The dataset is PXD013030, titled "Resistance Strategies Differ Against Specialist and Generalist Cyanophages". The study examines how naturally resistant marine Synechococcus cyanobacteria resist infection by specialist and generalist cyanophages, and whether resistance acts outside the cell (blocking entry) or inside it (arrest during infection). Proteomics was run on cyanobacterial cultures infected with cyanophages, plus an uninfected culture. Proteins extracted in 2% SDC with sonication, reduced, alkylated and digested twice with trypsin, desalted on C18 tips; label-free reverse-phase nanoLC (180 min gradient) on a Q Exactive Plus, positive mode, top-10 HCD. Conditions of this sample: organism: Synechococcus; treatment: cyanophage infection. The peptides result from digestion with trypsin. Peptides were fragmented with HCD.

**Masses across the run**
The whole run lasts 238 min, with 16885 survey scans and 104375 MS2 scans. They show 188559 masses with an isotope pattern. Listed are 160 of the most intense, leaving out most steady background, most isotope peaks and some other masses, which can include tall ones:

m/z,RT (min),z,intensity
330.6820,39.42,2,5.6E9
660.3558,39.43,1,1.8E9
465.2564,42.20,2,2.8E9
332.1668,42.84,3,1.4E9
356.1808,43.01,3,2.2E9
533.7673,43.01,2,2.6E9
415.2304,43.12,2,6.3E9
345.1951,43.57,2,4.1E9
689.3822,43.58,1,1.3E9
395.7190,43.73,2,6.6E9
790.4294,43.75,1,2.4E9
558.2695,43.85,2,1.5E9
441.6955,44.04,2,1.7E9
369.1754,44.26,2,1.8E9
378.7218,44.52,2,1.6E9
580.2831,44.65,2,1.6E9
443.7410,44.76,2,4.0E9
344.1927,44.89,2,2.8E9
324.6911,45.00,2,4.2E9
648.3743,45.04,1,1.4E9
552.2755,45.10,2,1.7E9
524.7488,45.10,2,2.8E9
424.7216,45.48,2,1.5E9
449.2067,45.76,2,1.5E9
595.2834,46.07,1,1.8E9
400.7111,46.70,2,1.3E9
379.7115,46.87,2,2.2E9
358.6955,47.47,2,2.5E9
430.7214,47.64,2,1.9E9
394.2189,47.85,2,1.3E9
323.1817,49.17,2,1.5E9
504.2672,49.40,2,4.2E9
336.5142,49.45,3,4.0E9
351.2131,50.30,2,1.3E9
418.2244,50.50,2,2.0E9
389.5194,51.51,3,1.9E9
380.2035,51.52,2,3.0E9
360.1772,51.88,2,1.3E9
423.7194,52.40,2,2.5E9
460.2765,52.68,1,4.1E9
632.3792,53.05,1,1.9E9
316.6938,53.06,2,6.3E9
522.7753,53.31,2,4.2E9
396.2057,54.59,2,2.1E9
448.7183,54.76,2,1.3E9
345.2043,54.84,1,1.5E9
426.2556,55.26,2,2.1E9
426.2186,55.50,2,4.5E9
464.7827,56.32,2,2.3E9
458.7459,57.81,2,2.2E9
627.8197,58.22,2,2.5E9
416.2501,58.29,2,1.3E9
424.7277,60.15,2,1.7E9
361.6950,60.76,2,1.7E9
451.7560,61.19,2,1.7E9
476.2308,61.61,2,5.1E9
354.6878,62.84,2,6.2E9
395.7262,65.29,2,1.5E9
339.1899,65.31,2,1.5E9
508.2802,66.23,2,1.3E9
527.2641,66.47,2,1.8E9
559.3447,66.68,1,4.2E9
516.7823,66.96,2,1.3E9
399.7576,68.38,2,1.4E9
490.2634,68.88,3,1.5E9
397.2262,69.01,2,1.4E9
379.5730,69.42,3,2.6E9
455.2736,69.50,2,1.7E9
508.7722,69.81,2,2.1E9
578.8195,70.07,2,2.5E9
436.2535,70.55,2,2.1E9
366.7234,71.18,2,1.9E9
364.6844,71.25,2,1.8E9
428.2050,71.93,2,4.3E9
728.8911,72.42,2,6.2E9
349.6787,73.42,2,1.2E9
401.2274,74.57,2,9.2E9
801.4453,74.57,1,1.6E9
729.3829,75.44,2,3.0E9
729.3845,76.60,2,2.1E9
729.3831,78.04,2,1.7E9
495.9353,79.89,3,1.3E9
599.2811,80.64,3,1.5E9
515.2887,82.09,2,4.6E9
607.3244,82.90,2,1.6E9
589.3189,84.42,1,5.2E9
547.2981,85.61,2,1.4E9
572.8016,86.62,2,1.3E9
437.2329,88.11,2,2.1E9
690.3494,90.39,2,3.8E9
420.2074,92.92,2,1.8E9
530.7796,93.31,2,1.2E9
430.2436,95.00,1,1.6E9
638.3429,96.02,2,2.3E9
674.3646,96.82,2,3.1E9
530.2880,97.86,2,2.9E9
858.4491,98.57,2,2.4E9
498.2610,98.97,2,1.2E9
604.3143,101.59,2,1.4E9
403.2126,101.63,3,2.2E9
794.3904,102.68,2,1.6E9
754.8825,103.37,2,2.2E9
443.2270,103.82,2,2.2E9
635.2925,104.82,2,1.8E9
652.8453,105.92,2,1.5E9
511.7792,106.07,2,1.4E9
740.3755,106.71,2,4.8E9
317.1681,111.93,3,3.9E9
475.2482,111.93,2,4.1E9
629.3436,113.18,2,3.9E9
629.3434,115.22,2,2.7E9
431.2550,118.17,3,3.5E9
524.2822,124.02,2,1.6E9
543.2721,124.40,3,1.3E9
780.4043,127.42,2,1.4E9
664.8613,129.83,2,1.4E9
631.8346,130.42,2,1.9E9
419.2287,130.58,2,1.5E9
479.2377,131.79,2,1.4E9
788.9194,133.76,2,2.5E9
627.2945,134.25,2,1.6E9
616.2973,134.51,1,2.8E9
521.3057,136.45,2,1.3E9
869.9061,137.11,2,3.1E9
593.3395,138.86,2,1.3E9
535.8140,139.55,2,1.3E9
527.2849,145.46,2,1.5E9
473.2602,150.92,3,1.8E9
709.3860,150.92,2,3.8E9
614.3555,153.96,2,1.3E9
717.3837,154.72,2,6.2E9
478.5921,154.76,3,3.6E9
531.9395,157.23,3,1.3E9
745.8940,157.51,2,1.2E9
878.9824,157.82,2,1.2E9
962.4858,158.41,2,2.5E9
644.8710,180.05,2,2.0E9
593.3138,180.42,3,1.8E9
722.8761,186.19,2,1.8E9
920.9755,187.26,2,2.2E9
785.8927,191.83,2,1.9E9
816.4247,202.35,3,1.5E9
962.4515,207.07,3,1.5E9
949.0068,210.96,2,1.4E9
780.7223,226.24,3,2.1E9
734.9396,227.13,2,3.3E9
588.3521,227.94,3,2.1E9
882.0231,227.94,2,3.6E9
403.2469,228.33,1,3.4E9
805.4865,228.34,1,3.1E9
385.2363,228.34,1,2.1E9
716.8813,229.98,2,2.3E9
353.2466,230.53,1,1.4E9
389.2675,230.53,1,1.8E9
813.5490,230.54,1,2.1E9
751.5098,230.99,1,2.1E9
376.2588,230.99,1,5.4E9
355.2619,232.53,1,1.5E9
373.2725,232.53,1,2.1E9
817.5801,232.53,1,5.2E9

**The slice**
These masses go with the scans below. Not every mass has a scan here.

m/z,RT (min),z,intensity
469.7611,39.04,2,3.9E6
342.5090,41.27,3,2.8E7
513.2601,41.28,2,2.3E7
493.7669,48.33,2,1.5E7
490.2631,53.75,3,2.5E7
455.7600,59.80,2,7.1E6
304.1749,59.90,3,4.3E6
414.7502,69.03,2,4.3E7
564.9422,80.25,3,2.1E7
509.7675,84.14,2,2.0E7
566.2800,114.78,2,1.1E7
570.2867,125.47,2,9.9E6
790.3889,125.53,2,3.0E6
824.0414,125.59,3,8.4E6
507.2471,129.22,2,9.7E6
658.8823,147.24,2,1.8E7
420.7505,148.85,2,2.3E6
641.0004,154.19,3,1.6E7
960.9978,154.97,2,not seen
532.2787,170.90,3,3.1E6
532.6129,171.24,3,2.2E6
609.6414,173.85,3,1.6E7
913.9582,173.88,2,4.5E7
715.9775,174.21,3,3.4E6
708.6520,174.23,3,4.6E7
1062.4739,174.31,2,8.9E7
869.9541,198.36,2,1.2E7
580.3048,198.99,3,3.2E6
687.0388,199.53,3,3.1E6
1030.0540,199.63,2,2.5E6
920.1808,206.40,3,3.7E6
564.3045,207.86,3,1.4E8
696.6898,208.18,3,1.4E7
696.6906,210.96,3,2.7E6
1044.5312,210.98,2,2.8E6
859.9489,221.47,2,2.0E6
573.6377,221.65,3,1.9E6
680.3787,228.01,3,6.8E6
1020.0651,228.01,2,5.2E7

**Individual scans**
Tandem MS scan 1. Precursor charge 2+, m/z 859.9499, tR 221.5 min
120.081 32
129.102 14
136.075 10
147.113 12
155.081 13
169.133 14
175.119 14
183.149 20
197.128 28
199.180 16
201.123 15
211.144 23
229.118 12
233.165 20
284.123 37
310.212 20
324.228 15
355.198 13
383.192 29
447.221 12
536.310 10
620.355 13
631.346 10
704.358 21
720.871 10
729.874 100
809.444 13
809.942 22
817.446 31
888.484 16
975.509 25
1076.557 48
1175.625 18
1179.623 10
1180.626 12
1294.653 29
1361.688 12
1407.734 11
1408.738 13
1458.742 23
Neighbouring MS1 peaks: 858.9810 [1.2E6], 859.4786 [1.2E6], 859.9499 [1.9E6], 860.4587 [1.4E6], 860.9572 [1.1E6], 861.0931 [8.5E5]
Peak labels: 175.119 (y1); 704.358 (y6); 817.446 (y7); 888.484 (y8); 975.509 (y9); 1076.557 (y10); 1175.625 (y11); 1361.688 (y13); 1458.742 (y14); 729.874 (y14++); 720.871 (y14-H2O++); 233.165 (a2); 155.081 (int(PG)); 183.149 (int(LP-CO)); 201.123 (int(VT)); 211.144 (int(LP)); 229.118 (int(EV)); 284.123 (int(PGE)); 383.192 (int(PGEV)); 120.081 (imm F)
Peptide call: FLPGEVTSAIETS(+27.99)LAR
ID confidence: possible, 55%
Also possible: FLPGEVTSAIET(+27.99)SLAR, unlikely, 35%

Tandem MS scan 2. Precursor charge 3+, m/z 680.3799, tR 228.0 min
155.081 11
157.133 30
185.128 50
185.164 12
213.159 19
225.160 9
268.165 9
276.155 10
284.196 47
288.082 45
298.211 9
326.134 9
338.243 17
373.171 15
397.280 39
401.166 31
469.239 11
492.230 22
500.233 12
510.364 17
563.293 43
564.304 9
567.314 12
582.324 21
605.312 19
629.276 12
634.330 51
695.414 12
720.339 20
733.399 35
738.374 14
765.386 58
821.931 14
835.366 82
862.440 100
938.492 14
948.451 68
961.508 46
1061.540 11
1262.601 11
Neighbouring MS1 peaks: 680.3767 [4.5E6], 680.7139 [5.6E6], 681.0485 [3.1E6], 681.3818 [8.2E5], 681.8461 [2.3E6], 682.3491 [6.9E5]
Peak labels: 276.155 (y2); 492.230 (y4); 605.312 (y5); 720.339 (y6); 835.366 (y7); 948.451 (y8); 1061.540 (y9); 1262.601 (y11); 765.386 (y14++); 821.931 (y15++); 185.128 (b2); 284.196 (b3); 397.280 (b4); 510.364 (b5); 157.133 (a2); 155.081 (int(PG)); 185.164 (int(LV-CO)); 213.159 (int(LV)); 268.165 (int(LPG)); 469.239 (int(PGLSN)); 582.324 (int(PGLSNL))
Peptide call: ALVLLPGLSNLIDDISEEK
ID confidence: confident, 99%
Also possible: none in contention

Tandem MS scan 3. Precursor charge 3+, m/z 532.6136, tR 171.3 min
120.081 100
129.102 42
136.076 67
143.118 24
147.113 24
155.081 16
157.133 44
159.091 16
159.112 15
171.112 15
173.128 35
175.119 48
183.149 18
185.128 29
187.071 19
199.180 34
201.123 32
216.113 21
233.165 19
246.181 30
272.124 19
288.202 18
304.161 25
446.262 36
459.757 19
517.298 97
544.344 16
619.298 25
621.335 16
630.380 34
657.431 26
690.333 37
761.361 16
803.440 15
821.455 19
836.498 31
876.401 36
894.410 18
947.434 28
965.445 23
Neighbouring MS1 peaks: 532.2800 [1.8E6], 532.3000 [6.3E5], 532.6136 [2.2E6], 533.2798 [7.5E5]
Peak labels: 147.113 (y1); 246.181 (y2); 446.262 (y4); 517.298 (y5); 630.380 (y6); 894.410 (b8); 965.445 (b9); 129.102 (y1-H2O); 619.298 (b5-H2O); 690.333 (b6-H2O); 876.401 (b8-H2O); 947.434 (b9-H2O); 272.124 (int(AAE)); 159.091 (imm W)
Peptide call: EAWHLAADALAAEVK as its M+1 isotope
ID confidence: probable, 90%
Also possible: none in contention

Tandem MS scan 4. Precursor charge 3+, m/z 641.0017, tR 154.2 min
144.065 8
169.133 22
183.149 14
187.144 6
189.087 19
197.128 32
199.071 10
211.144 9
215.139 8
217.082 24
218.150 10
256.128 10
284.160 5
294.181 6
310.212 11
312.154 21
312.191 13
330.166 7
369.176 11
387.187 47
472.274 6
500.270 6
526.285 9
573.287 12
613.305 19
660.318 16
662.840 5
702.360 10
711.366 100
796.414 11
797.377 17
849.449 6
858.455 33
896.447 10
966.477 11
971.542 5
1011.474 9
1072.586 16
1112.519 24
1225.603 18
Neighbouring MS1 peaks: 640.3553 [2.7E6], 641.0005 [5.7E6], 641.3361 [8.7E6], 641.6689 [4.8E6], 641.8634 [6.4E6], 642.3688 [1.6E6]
Peak labels: 218.150 (y2); 573.287 (y5); 660.318 (y6); 797.377 (y7); 896.447 (y8); 1011.474 (y9); 1112.519 (y10); 1225.603 (y11); 613.305 (y11++); 662.840 (y12++); 711.366 (y13++); 796.414 (y15++); 217.082 (b2); 330.166 (b3); 387.187 (b4); 500.270 (b5); 702.360 (y13-H2O++); 199.071 (b2-H2O); 312.154 (b3-H2O); 369.176 (b4-H2O); 189.087 (a2); 472.274 (a5); 169.133 (int(PV-CO)); 183.149 (int(IP-CO)); 187.144 (int(TL-CO)); 197.128 (int(PV)); 211.144 (int(IP)); 215.139 (int(TL)); 310.212 (int(IPV)); 526.285 (int(PVITD))
Peptide call: DTLGIPVITDVHSPEEAK
ID confidence: confident, 99%
Also possible: none in contention

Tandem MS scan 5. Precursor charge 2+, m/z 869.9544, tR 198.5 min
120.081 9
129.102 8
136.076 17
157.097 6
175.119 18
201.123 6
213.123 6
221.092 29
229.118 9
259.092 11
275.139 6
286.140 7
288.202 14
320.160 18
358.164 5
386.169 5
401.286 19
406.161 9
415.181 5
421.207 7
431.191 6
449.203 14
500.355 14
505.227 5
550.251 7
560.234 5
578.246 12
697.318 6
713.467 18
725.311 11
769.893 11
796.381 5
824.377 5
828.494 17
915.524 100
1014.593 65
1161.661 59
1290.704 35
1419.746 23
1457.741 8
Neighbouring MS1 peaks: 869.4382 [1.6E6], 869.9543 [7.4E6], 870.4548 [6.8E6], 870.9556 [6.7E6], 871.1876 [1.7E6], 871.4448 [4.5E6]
Peak labels: 175.119 (y1); 288.202 (y2); 401.286 (y3); 500.355 (y4); 713.467 (y6); 828.494 (y7); 915.524 (y8); 1014.593 (y9); 1161.661 (y10); 1290.704 (y11); 1419.746 (y12); 221.092 (b2); 320.160 (b3); 449.203 (b4); 578.246 (b5); 725.311 (b6); 824.377 (b7); 431.191 (b4-H2O); 560.234 (b5-H2O); 421.207 (a4); 550.251 (a5); 697.318 (a6); 796.381 (a7); 129.102 (int(GV-CO)); 157.097 (int(GV)); 201.123 (int(VE-CO)); 229.118 (int(VE)); 259.092 (int(EE)); 286.140 (int(GVE)); 406.161 (int(EEF)); 415.181 (int(GVEE)); 505.227 (int(VEEF)); 120.081 (imm F); 136.076 (imm Y)
Peptide call: YGVEEFVSDNVVILR
ID confidence: confident, 99%
Also possible: none in contention

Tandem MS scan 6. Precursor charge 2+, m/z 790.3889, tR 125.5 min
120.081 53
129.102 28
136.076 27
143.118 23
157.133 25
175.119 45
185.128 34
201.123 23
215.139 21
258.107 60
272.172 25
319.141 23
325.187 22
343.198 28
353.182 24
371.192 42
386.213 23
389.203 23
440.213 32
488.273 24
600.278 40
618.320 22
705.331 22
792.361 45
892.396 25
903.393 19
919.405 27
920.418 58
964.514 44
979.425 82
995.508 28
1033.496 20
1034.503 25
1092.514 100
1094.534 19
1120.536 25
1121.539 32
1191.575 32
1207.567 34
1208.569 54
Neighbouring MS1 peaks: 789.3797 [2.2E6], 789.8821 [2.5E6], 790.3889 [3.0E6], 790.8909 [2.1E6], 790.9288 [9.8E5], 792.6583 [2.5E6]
Peak labels: 175.119 (y1); 892.396 (y7); 979.425 (y8); 1092.514 (y9); 1191.575 (y10); 389.203 (b4); 488.273 (b5); 258.107 (b3-H2O); 371.192 (b4-H2O)
Peptide call: TSSLVISNLDNTC(+57.02)R
ID confidence: probable, 90%
Also possible: none in contention
Probably co-isolated: EAGLSSIQSGFDNPR (2+), giving 272.172 (y2); 386.213 (y3); 705.331 (y6); 792.361 (y7); 920.418 (y8); 1120.536 (y10); 1207.567 (y11)

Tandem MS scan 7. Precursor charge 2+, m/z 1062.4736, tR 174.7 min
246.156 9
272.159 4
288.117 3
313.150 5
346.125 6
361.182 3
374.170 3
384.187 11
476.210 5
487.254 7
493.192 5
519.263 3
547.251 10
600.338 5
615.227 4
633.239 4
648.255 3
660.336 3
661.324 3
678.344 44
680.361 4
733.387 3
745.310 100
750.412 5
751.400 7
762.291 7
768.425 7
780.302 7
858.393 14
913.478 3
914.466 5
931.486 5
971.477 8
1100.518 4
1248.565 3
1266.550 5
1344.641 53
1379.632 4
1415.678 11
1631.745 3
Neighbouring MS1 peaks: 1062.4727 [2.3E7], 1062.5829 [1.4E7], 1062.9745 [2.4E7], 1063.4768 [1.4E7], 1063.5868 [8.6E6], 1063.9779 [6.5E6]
Peak labels: 246.156 (y2); 361.182 (y3); 476.210 (y4); 648.255 (y6); 745.310 (y7); 858.393 (y8); 971.477 (y9); 1100.518 (y10); 1344.641 (y12); 1415.678 (y13); 1631.745 (y15); 493.192 (b4); 780.302 (b7); 1266.550 (b11); 1379.632 (b12); 762.291 (b7-H2O); 288.117 (int(SEA)); 346.125 (int(SEE)); 374.170 (int(PFE)); 487.254 (int(PFEL)); 600.338 (int(PFELI))
Peptide call: FSEESEAPFELIPGDDDAR
ID confidence: confident, 99%
Also possible: none in contention

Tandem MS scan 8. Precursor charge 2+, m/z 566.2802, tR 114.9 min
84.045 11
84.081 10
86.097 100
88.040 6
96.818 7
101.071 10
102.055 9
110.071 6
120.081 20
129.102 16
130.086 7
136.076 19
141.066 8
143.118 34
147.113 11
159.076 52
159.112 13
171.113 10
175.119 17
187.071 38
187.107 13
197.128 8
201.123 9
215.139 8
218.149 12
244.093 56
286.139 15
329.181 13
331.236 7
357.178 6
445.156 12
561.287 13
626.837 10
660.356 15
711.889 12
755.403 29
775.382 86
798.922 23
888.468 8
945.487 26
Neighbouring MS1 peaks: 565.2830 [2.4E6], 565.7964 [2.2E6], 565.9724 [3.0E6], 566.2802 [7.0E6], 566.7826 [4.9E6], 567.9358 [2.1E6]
Peak labels: 147.113 (y1); 218.149 (y2); 331.236 (y3); 561.287 (y5); 660.356 (y6); 775.382 (y7); 888.468 (y8); 945.487 (y9); 187.071 (b2); 244.093 (b3); 357.178 (b4); 129.102 (y1-H2O); 130.086 (y1-NH3); 201.123 (y2-NH3); 88.040 (a1); 159.076 (a2); 329.181 (a4); 143.118 (int(GI-CO)); 171.113 (int(GI)); 286.139 (int(GID)); 445.156 (int(DVDD)); 84.081 (imm K-NH3); 86.097 (imm L/I)
Peptide call: DAGIDVDDIAK
ID confidence: confident, 99%
Also possible: none in contention

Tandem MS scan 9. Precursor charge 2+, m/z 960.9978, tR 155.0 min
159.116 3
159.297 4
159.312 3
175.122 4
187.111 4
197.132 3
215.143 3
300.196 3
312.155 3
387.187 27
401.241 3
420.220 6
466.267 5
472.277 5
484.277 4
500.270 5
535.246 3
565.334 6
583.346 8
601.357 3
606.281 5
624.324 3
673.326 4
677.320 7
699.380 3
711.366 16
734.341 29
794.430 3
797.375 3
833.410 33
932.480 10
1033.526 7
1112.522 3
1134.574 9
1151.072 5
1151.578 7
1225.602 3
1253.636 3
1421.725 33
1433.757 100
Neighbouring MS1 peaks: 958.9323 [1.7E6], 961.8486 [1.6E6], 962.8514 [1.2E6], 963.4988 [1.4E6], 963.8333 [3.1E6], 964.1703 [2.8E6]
Same neutral mass as scan 4, at another charge. Recurring here: that scan's b4, b5, y7, y10, y11 and y13++.
Peak labels: 797.375 (y7); 1112.522 (y10); 1225.602 (y11); 1421.725 (y13); 711.366 (y13++); 387.187 (b4); 500.270 (b5); 312.155 (b3-H2O); 472.277 (a5)
Peptide call: DTLGIPVITDVHSPEEAK
ID confidence: probable, 90%
Also possible: none in contention

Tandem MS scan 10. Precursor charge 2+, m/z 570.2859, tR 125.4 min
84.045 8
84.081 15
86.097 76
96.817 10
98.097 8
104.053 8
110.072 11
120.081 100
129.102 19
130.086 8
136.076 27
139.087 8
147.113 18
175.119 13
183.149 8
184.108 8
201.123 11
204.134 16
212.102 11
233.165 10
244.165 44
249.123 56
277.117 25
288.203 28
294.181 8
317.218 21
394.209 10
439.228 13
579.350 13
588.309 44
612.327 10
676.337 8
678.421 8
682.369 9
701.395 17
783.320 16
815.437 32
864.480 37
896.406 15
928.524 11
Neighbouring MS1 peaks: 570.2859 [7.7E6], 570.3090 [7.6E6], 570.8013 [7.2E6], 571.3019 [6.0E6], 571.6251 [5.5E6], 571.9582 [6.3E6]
Peak labels: 147.113 (y1); 244.165 (y2); 682.369 (y6); 783.320 (b7); 896.406 (b8); 129.102 (y1-H2O); 130.086 (y1-NH3); 84.045 (a1); 84.081 (imm K-NH3); 86.097 (imm L/I); 104.053 (imm M); 110.072 (imm H); 120.081 (imm F)
Peptide call: (-17.03)-QAFQMHGIPK
ID confidence: probable, 90%
Also possible: none in contention

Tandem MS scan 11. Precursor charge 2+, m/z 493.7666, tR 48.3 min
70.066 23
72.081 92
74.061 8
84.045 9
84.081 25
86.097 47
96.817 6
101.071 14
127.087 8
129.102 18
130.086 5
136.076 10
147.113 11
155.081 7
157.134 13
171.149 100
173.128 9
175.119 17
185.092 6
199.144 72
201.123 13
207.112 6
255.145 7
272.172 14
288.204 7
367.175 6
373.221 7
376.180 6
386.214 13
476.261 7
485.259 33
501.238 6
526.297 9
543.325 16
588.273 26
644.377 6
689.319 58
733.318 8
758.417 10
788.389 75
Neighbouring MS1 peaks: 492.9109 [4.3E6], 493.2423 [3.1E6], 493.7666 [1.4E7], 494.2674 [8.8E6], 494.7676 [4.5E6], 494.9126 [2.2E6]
Peak labels: 175.119 (y1); 272.172 (y2); 386.214 (y3); 501.238 (y4); 588.273 (y5); 689.319 (y6); 788.389 (y7); 199.144 (b2); 255.145 (y2-NH3); 171.149 (a2); 173.128 (int(VT-CO)); 201.123 (int(VT)); 70.066 (imm P); 72.081 (imm V); 74.061 (imm T)
Peptide call: VVVTSDNPR
ID confidence: confident, 99%
Also possible: none in contention

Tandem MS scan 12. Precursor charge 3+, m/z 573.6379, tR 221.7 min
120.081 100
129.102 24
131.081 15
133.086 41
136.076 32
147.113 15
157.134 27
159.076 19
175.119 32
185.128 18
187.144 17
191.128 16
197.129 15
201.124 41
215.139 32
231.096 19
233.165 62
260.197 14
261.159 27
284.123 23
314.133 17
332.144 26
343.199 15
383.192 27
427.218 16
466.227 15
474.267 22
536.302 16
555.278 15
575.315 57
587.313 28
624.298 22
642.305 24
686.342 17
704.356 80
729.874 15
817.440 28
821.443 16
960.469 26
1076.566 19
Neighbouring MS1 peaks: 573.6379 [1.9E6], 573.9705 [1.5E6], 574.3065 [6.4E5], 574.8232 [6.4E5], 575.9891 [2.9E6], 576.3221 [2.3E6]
Peak labels: 175.119 (y1); 474.267 (y4); 575.315 (y5); 704.356 (y6); 817.440 (y7); 1076.566 (y10); 729.874 (y14++); 261.159 (b2); 686.342 (y6-H2O); 233.165 (a2); 131.081 (int(SA-CO)); 157.134 (int(AI-CO)); 159.076 (int(SA)); 185.128 (int(AI)); 201.124 (int(VT)); 231.096 (int(ET)); 284.123 (int(PGE)); 383.192 (int(PGEV)); 120.081 (imm F)
Peptide call: FLPGEVTSAIETS(+27.99)LAR
ID confidence: unlikely, 35%
Also possible: none in contention

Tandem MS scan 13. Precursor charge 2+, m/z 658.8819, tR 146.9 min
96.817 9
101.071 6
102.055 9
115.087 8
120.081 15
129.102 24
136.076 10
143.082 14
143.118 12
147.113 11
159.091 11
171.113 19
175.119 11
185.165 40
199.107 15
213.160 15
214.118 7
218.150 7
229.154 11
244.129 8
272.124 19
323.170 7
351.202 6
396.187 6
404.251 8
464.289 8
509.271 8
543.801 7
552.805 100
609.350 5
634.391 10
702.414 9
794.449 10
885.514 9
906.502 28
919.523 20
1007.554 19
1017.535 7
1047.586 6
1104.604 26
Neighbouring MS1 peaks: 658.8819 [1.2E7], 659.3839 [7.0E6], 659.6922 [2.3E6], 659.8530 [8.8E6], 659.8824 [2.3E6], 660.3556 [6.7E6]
Peak labels: 147.113 (y1); 218.150 (y2); 404.251 (y4); 702.414 (y7); 906.502 (y9); 1007.554 (y10); 1104.604 (y11); 552.805 (y11++); 609.350 (y12++); 213.160 (b2); 129.102 (y1-H2O); 543.801 (y11-H2O++); 185.165 (a2); 143.118 (int(VA-CO)); 171.113 (int(VA)); 199.107 (int(PT)); 120.081 (imm F)
Peptide call: VLPTGFNAISVAK
ID confidence: confident, 99%
Also possible: none in contention

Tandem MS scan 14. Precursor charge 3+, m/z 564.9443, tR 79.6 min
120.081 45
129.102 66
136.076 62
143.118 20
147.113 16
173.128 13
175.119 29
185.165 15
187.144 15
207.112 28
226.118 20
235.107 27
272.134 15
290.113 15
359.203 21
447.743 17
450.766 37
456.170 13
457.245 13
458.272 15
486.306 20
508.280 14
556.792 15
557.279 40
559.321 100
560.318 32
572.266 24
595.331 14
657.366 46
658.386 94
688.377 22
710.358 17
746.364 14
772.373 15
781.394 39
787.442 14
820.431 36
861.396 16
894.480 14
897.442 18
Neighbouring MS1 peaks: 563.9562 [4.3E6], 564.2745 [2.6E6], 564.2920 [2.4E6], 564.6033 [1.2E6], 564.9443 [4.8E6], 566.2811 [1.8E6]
Peak labels: 147.113 (y1); 746.364 (y7); 861.396 (y8); 272.134 (b2); 457.245 (b4); 129.102 (y1-H2O); 120.081 (imm F)
Peptide call: RN(+0.98)GKVEFDGNLEGEK
ID confidence: possible, 40%
Also possible: none in contention

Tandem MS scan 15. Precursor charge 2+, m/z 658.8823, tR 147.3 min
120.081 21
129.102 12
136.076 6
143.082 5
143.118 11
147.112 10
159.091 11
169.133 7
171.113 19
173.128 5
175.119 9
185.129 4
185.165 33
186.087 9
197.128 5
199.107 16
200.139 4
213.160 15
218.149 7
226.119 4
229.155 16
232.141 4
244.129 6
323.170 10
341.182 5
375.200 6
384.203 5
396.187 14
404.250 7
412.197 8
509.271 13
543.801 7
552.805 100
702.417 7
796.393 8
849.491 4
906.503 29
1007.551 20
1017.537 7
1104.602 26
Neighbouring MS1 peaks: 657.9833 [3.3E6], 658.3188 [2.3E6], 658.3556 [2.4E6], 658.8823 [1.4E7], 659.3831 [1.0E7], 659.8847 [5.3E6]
Same precursor as scan 13 and at about the same time. Recurring here: that scan's y1, y2, y4, y7, y9, y10, y11 and y11++.
Peak labels: 147.112 (y1); 218.149 (y2); 404.250 (y4); 702.417 (y7); 906.503 (y9); 1007.551 (y10); 1104.602 (y11); 552.805 (y11++); 213.160 (b2); 129.102 (y1-H2O); 200.139 (y2-H2O); 543.801 (y11-H2O++); 185.165 (a2); 143.118 (int(VA-CO)); 171.113 (int(VA)); 185.129 (int(AI)); 186.087 (int(NA)); 199.107 (int(PT)); 120.081 (imm F)
Peptide call: VLPTGFNAISVAK
ID confidence: confident, 99%
Also possible: none in contention

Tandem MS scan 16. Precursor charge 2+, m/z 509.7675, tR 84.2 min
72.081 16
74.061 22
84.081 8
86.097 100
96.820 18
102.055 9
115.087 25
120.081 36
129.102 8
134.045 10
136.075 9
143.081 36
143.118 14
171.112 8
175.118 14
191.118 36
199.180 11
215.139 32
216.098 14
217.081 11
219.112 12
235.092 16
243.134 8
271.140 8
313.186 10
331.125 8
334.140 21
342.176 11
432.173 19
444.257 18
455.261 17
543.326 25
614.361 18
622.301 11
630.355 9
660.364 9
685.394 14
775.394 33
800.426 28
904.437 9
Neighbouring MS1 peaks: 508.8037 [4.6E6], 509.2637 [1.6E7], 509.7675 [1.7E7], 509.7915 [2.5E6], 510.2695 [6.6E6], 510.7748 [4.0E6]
Peak labels: 175.118 (y1); 444.257 (y4); 543.326 (y5); 614.361 (y6); 685.394 (y7); 800.426 (y8); 219.112 (b2); 334.140 (b3); 191.118 (a2); 72.081 (imm V); 74.061 (imm T); 120.081 (imm F)
Peptide call: AFDAAVTAPR
ID confidence: probable, 95%
Also possible: none in contention

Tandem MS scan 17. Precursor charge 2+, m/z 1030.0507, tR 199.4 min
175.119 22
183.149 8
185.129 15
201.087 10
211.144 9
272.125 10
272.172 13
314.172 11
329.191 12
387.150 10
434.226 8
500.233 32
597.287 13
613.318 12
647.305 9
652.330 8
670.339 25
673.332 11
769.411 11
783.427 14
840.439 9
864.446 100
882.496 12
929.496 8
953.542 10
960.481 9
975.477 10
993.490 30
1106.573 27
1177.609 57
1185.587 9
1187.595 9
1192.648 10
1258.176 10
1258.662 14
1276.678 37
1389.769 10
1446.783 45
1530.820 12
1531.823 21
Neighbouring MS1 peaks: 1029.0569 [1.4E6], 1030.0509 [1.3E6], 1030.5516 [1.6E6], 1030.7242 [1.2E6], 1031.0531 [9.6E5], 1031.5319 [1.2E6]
Peak labels: 434.226 (y4); 597.287 (y5); 864.446 (y8); 993.490 (y9); 1106.573 (y10); 1177.609 (y11); 1276.678 (y12); 1389.769 (y13); 1446.783 (y14); 185.129 (b2); 314.172 (b3); 500.233 (b5); 613.318 (b6); 670.339 (b7); 783.427 (b8); 882.496 (b9); 953.542 (b10); 975.477 (y9-H2O); 1258.662 (y12-H2O); 652.330 (b7-H2O); 201.087 (int(AE)); 272.125 (int(AEA)); 387.150 (int(AEAD)); 647.305 (int(PGLYTD))
Peptide call: IAEADIGLVALEPGLYTDAK
ID confidence: confident, 99%
Also possible: none in contention

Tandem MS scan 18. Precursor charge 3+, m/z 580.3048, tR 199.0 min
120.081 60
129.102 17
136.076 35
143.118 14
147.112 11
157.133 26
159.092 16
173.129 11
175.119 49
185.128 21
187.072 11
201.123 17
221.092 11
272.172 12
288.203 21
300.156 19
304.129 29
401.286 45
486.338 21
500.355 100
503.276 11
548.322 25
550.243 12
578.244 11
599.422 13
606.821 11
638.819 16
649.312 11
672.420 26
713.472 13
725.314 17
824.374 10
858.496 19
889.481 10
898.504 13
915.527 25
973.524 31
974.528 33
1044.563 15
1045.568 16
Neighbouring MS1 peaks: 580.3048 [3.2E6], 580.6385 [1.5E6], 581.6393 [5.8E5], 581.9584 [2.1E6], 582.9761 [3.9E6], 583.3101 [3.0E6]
The same neutral mass as scan 5, in a different charge state. Recurring here: that scan's b6, b7, y1, y2, y3, y4, y6 and y8.
Peak labels: 175.119 (y1); 288.203 (y2); 401.286 (y3); 500.355 (y4); 599.422 (y5); 713.472 (y6); 915.527 (y8); 221.092 (b2); 578.244 (b5); 725.314 (b6); 824.374 (b7); 898.504 (y8-NH3); 120.081 (imm F); 136.076 (imm Y)
Peptide call: YGVEEFVSDNVVILR
ID confidence: confident, 99%
Also possible: none in contention

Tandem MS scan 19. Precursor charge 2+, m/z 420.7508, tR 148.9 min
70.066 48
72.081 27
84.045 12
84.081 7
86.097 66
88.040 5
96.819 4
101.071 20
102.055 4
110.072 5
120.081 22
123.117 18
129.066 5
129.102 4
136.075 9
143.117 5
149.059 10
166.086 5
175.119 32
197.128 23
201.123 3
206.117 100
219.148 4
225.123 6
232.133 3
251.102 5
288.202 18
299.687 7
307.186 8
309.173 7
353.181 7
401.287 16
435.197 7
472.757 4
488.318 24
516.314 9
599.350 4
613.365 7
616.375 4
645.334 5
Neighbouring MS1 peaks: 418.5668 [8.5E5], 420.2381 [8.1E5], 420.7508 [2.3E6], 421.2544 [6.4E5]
Peak labels: 175.119 (y1); 288.202 (y2); 401.287 (y3); 488.318 (y4); 616.375 (y5); 225.123 (b2); 353.181 (b3); 599.350 (y5-NH3); 299.687 (y5-H2O++); 84.045 (a1); 197.128 (a2); 86.097 (imm L/I); 101.071 (imm Q)
Peptide call: (-17.03)-QIQSLIR
ID confidence: confident, 99%
Also possible: none in contention

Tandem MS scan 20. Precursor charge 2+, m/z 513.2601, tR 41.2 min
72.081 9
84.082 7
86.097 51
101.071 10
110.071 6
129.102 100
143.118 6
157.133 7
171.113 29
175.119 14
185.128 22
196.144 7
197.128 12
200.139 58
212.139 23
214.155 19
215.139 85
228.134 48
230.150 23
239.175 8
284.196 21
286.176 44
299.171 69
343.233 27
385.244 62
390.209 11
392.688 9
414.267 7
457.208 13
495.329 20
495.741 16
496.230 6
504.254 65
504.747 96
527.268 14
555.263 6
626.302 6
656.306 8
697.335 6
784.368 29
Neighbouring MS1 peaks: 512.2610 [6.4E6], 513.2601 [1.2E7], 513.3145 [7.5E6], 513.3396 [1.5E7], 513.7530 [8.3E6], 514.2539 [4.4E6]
Peak labels: 175.119 (y1); 390.209 (y3); 527.268 (y4); 656.306 (y5); 784.368 (y7); 392.688 (y7++); 299.171 (b3); 101.071 (a1); 214.155 (a2); 504.254 (parent-H2O++); 504.747 (parent-NH3++); 86.097 (imm L/I); 110.071 (imm H)
Peptide call: QLGAEHSQR
ID confidence: confident, 99%
Also possible: none in contention

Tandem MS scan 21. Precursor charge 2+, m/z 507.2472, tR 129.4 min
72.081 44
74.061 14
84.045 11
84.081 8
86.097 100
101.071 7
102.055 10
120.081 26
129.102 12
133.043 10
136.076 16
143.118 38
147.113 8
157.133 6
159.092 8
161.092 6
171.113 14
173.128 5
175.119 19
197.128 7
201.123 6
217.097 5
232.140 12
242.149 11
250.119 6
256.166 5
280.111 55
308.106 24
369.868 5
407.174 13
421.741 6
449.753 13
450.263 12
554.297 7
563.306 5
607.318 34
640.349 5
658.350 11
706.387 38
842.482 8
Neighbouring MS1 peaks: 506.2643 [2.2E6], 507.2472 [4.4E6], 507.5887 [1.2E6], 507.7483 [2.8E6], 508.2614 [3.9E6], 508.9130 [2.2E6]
Peak labels: 175.119 (y1); 232.140 (y2); 607.318 (y5); 706.387 (y6); 308.106 (b2); 407.174 (b3); 133.043 (a1); 280.111 (a2); 72.081 (imm V); 84.045 (imm E-H2O); 102.055 (imm E); 120.081 (imm F)
Peptide call: C(+57.02)FVVFEGR
ID confidence: probable, 90%
Also possible: none in contention

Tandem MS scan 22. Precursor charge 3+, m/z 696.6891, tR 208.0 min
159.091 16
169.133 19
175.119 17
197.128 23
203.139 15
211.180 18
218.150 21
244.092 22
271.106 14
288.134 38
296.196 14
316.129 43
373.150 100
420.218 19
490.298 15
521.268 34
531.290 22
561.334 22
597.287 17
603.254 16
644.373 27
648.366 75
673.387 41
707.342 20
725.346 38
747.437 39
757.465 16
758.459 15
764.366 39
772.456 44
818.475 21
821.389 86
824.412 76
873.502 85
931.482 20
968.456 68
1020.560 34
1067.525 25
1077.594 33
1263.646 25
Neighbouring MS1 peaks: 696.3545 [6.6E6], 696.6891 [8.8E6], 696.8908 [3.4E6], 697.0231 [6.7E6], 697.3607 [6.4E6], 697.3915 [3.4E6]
Peak labels: 175.119 (y1); 490.298 (y4); 561.334 (y5); 648.366 (y6); 747.437 (y7); 818.475 (y8); 531.290 (y10++); 244.092 (b3)
Peptide call: DGAGLGLSEQVDQAVSATLTR
ID confidence: probable, 90%
Also possible: none in contention

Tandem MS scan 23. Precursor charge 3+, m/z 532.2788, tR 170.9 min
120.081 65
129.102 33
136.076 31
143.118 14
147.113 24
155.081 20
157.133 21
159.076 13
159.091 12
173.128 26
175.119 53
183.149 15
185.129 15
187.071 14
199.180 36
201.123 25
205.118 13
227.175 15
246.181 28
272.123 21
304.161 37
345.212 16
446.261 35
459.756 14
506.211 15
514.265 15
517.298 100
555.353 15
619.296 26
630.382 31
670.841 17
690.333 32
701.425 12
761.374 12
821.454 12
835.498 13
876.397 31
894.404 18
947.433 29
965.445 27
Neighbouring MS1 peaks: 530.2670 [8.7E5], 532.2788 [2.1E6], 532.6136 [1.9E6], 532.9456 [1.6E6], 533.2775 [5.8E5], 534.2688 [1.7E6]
Peak labels: 147.113 (y1); 246.181 (y2); 446.261 (y4); 517.298 (y5); 630.382 (y6); 701.425 (y7); 894.404 (b8); 965.445 (b9); 129.102 (y1-H2O); 506.211 (b4-H2O); 619.296 (b5-H2O); 690.333 (b6-H2O); 761.374 (b7-H2O); 876.397 (b8-H2O); 947.433 (b9-H2O); 157.133 (int(LA-CO)); 159.076 (int(AD-CO)); 185.129 (int(LA)); 187.071 (int(AD)); 272.123 (int(AAE)); 159.091 (imm W)
Peptide call: EAWHLAADALAAEVK
ID confidence: probable, 90%
Also possible: none in contention

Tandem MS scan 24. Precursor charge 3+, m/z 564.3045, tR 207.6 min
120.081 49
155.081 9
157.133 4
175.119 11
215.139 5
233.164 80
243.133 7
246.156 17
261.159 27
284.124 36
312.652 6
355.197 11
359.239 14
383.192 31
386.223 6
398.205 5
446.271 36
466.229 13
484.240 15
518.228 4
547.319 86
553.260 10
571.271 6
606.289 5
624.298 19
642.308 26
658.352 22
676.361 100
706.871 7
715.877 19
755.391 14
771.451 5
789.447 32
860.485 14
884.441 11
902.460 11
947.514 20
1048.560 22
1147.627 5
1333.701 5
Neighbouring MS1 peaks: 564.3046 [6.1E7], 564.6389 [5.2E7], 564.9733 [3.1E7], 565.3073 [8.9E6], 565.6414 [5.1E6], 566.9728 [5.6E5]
Peak labels: 175.119 (y1); 246.156 (y2); 359.239 (y3); 446.271 (y4); 547.319 (y5); 676.361 (y6); 789.447 (y7); 860.485 (y8); 947.514 (y9); 1048.560 (y10); 1147.627 (y11); 1333.701 (y13); 715.877 (y14++); 261.159 (b2); 902.460 (b9); 658.352 (y6-H2O); 386.223 (y7-H2O++); 706.871 (y14-H2O++); 233.164 (a2); 155.081 (int(PG)); 215.139 (int(IE-CO)); 243.133 (int(IE)); 284.124 (int(PGE)); 383.192 (int(PGEV)); 484.240 (int(PGEVT)); 571.271 (int(PGEVTS)); 120.081 (imm F)
Peptide call: FLPGEVTSAIETSLAR
ID confidence: confident, 99%
Also possible: none in contention

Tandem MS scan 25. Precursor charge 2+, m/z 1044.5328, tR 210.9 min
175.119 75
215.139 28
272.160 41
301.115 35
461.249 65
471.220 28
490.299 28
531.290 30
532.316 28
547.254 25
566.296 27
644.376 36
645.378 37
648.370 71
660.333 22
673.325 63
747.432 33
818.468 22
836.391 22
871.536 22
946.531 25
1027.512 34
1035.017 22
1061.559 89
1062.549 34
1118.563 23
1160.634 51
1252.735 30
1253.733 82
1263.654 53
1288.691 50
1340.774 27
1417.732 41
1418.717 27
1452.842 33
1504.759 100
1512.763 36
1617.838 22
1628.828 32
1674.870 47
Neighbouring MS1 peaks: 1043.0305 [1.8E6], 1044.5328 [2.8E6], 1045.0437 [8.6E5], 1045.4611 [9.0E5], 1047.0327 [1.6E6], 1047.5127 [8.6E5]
The same neutral mass as scan 22, at another charge, but 3 min later. Shared peaks include that scan's y1, y4, y6, y7, y8 and y10++.
Peak labels: 175.119 (y1); 490.299 (y4); 648.370 (y6); 747.432 (y7); 818.468 (y8); 946.531 (y9); 1061.559 (y10); 531.290 (y10++); 1160.634 (y11); 1288.691 (y12); 1417.732 (y13); 1504.759 (y14); 1617.838 (y15); 1674.870 (y16); 301.115 (b4); 471.220 (b6); 1027.512 (b11); 566.296 (b7-H2O); 215.139 (int(TL))
Peptide call: DGAGLGLSEQVDQAVSATLTR
ID confidence: confident, 99%
Also possible: none in contention

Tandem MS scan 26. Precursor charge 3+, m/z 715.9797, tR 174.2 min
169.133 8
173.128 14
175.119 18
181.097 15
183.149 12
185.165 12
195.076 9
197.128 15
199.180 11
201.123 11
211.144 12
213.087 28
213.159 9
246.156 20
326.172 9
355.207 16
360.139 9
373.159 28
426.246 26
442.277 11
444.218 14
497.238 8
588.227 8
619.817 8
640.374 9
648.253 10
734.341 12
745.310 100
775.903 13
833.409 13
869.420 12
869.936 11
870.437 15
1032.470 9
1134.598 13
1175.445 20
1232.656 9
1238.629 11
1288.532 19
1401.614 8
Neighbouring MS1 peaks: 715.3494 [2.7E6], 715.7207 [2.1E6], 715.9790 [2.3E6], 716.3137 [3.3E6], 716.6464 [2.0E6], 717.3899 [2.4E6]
Peak labels: 175.119 (y1); 246.156 (y2); 181.097 (y3++); 648.253 (y6); 745.310 (y7); 373.159 (y7++); 1175.445 (b10); 1288.532 (b11); 1401.614 (b12)
Peptide call: FSEESEAPFELIPGDDDAR and a sodium ion in place of a proton (+21.982 Da), position not fixed by the fragments
ID confidence: possible, 40%
Also possible: none in contention

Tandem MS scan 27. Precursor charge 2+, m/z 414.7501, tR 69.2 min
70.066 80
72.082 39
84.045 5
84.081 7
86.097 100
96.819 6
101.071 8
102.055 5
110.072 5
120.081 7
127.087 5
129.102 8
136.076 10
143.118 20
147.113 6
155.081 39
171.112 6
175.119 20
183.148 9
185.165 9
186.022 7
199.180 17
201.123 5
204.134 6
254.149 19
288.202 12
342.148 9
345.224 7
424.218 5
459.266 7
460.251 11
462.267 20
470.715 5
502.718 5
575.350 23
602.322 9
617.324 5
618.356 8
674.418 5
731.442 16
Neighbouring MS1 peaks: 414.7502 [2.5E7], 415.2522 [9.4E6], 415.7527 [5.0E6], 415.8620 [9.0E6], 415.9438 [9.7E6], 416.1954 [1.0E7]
Peak labels: 175.119 (y1); 462.267 (y4); 575.350 (y5); 674.418 (y6); 731.442 (y7); 155.081 (b2); 254.149 (b3); 127.087 (a2); 201.123 (int(IS)); 70.066 (imm P); 72.082 (imm V); 86.097 (imm L/I)
Peptide call: PGVISVTR
ID confidence: confident, 99%
Also possible: none in contention

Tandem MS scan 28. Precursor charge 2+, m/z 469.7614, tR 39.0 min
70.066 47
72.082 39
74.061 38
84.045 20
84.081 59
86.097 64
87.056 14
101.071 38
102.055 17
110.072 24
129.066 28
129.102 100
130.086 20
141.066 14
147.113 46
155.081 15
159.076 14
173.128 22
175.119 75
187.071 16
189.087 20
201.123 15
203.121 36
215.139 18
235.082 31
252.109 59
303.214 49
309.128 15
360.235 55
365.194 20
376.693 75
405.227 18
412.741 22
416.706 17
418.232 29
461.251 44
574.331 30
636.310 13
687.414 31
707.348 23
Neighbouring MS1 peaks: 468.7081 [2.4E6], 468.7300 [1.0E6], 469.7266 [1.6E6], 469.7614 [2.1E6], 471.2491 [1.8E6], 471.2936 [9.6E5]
Peak labels: 175.119 (y1); 303.214 (y2); 574.331 (y4); 687.414 (y5); 412.741 (y6++); 252.109 (b2); 365.194 (b3); 636.310 (b5); 235.082 (b2-NH3); 87.056 (a1); 461.251 (parent-NH3++); 72.082 (imm V); 84.081 (imm K-NH3); 86.097 (imm L/I); 110.072 (imm H)
Peptide call: NHIVD(+57.02)KR
ID confidence: possible, 60%
Also possible: NHIVDK(+57.02)R, unlikely, 5%

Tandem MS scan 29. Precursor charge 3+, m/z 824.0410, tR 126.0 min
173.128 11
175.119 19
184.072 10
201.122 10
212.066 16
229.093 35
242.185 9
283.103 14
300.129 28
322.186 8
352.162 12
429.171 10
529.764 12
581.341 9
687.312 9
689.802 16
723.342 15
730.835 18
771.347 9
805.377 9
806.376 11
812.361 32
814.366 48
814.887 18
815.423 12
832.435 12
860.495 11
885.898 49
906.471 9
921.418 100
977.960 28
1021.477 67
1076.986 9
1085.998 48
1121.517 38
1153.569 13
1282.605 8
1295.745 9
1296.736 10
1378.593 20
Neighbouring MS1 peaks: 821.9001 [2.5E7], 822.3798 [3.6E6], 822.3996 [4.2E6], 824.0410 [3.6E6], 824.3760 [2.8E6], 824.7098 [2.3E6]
Peak labels: 175.119 (y1); 832.435 (y7); 529.764 (y9++); 687.312 (y12++); 730.835 (y13++); 812.361 (y14++); 885.898 (y15++); 921.418 (y16++); 977.960 (y17++); 1021.477 (y18++); 1085.998 (y19++); 1121.517 (y20++); 229.093 (b2); 300.129 (b3); 429.171 (b4); 1076.986 (y19-H2O++); 212.066 (b2-NH3); 283.103 (b3-NH3); 173.128 (int(SI-CO)); 201.122 (int(SI))
Peptide call: NNAESIAFYSGEEPEAAETERR
ID confidence: confident, 99%
Also possible: none in contention

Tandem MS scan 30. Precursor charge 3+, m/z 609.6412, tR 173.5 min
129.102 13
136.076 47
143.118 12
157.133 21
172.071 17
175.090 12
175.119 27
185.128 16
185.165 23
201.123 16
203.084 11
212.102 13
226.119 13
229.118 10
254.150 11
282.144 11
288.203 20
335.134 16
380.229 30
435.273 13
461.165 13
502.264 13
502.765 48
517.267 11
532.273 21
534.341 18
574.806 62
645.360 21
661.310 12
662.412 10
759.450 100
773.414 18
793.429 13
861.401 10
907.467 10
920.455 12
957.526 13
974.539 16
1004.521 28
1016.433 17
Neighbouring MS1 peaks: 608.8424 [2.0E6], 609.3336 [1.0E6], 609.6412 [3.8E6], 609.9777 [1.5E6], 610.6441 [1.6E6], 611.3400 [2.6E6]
Peak labels: 175.119 (y1); 435.273 (y3); 534.341 (y4); 759.450 (y6); 380.229 (y6++); 974.539 (y8); 461.165 (b4-H2O); 136.076 (imm Y)
Peptide call: EGYEFQVSQPQVIFR
ID confidence: probable, 90%
Also possible: none in contention

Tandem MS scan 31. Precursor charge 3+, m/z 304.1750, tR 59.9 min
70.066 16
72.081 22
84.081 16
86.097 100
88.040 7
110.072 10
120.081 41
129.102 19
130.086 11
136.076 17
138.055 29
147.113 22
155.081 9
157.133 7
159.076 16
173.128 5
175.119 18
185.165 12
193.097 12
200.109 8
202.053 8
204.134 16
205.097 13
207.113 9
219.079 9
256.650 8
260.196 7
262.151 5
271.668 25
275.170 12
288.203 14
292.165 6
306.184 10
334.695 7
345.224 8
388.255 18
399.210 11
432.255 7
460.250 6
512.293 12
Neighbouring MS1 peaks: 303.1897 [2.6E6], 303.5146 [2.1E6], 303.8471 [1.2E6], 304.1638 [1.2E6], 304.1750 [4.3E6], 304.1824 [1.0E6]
Peak labels: 175.119 (y1); 262.151 (y2); 399.210 (y3); 200.109 (y3++); 512.293 (y4); 256.650 (y4++); 306.184 (y5++); 88.040 (a1); 159.076 (a2); 72.081 (imm V); 86.097 (imm L/I); 110.072 (imm H)
Peptide call: DALVLHSR
ID confidence: confident, 99%
Also possible: none in contention

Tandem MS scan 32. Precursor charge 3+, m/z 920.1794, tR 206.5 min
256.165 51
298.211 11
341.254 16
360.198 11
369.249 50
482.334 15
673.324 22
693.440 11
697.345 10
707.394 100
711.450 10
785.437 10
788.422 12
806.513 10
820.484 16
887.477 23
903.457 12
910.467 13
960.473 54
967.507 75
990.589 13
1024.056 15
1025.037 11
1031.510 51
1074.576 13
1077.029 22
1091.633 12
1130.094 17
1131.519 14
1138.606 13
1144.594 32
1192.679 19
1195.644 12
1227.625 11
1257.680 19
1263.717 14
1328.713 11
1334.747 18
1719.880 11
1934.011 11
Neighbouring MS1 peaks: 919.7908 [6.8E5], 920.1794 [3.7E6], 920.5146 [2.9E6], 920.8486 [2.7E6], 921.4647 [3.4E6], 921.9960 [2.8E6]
Peak labels: 360.198 (y3); 707.394 (y6); 820.484 (y7); 990.589 (y9); 1091.633 (y10); 1192.679 (y11); 1263.717 (y12); 1334.747 (y13); 1934.011 (y19); 967.507 (y19++); 1024.056 (y20++); 1074.576 (y21++); 1138.606 (y22++); 256.165 (b3); 369.249 (b4); 482.334 (b5); 711.450 (b7); 910.467 (y18-NH3++); 1130.094 (y22-NH3++); 806.513 (b8-H2O); 341.254 (a4); 298.211 (int(LAL))
Peptide call: ALALIQTIPDNSSVAATTGLIPHLANR as its M+1 isotope
ID confidence: confident, 99%
Also possible: none in contention

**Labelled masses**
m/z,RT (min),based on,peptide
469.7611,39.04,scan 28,NHIVD(+57.02)KR (uncertain)
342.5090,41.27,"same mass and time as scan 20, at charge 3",QLGAEHSQR
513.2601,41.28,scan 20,QLGAEHSQR
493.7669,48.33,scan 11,VVVTSDNPR
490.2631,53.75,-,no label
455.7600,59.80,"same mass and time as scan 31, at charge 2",DALVLHSR
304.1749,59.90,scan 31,DALVLHSR
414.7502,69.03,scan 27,PGVISVTR
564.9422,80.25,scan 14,RN(+0.98)GKVEFDGNLEGEK (only a guess)
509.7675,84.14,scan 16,AFDAAVTAPR
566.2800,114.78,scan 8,DAGIDVDDIAK
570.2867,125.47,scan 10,(-17.03)-QAFQMHGIPK
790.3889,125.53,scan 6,TSSLVISNLDNTC(+57.02)R
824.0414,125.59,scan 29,NNAESIAFYSGEEPEAAETERR
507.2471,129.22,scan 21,C(+57.02)FVVFEGR
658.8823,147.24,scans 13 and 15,VLPTGFNAISVAK
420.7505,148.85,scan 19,(-17.03)-QIQSLIR
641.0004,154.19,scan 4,DTLGIPVITDVHSPEEAK
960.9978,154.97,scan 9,DTLGIPVITDVHSPEEAK
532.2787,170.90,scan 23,EAWHLAADALAAEVK
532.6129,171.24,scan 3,EAWHLAADALAAEVK as its M+1 isotope
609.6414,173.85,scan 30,EGYEFQVSQPQVIFR
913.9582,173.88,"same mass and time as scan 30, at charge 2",EGYEFQVSQPQVIFR
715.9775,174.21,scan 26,FSEESEAPFELIPGDDDAR with a sodium ion in place of a proton (+21.982 Da) (unlocalised) (only a guess)
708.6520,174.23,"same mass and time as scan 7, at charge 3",FSEESEAPFELIPGDDDAR
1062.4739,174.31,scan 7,FSEESEAPFELIPGDDDAR
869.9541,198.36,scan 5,YGVEEFVSDNVVILR
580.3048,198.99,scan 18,YGVEEFVSDNVVILR
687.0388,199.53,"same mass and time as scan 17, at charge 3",IAEADIGLVALEPGLYTDAK
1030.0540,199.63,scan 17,IAEADIGLVALEPGLYTDAK
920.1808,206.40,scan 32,ALALIQTIPDNSSVAATTGLIPHLANR as its M+1 isotope
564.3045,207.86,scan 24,FLPGEVTSAIETSLAR
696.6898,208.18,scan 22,DGAGLGLSEQVDQAVSATLTR
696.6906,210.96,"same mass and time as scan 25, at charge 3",DGAGLGLSEQVDQAVSATLTR
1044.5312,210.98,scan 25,DGAGLGLSEQVDQAVSATLTR
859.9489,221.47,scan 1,FLPGEVTSAIETS(+27.99)LAR (site uncertain)
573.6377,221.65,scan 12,FLPGEVTSAIETS(+27.99)LAR (only a guess)
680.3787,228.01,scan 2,ALVLLPGLSNLIDDISEEK
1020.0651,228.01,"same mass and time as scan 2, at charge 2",ALVLLPGLSNLIDDISEEK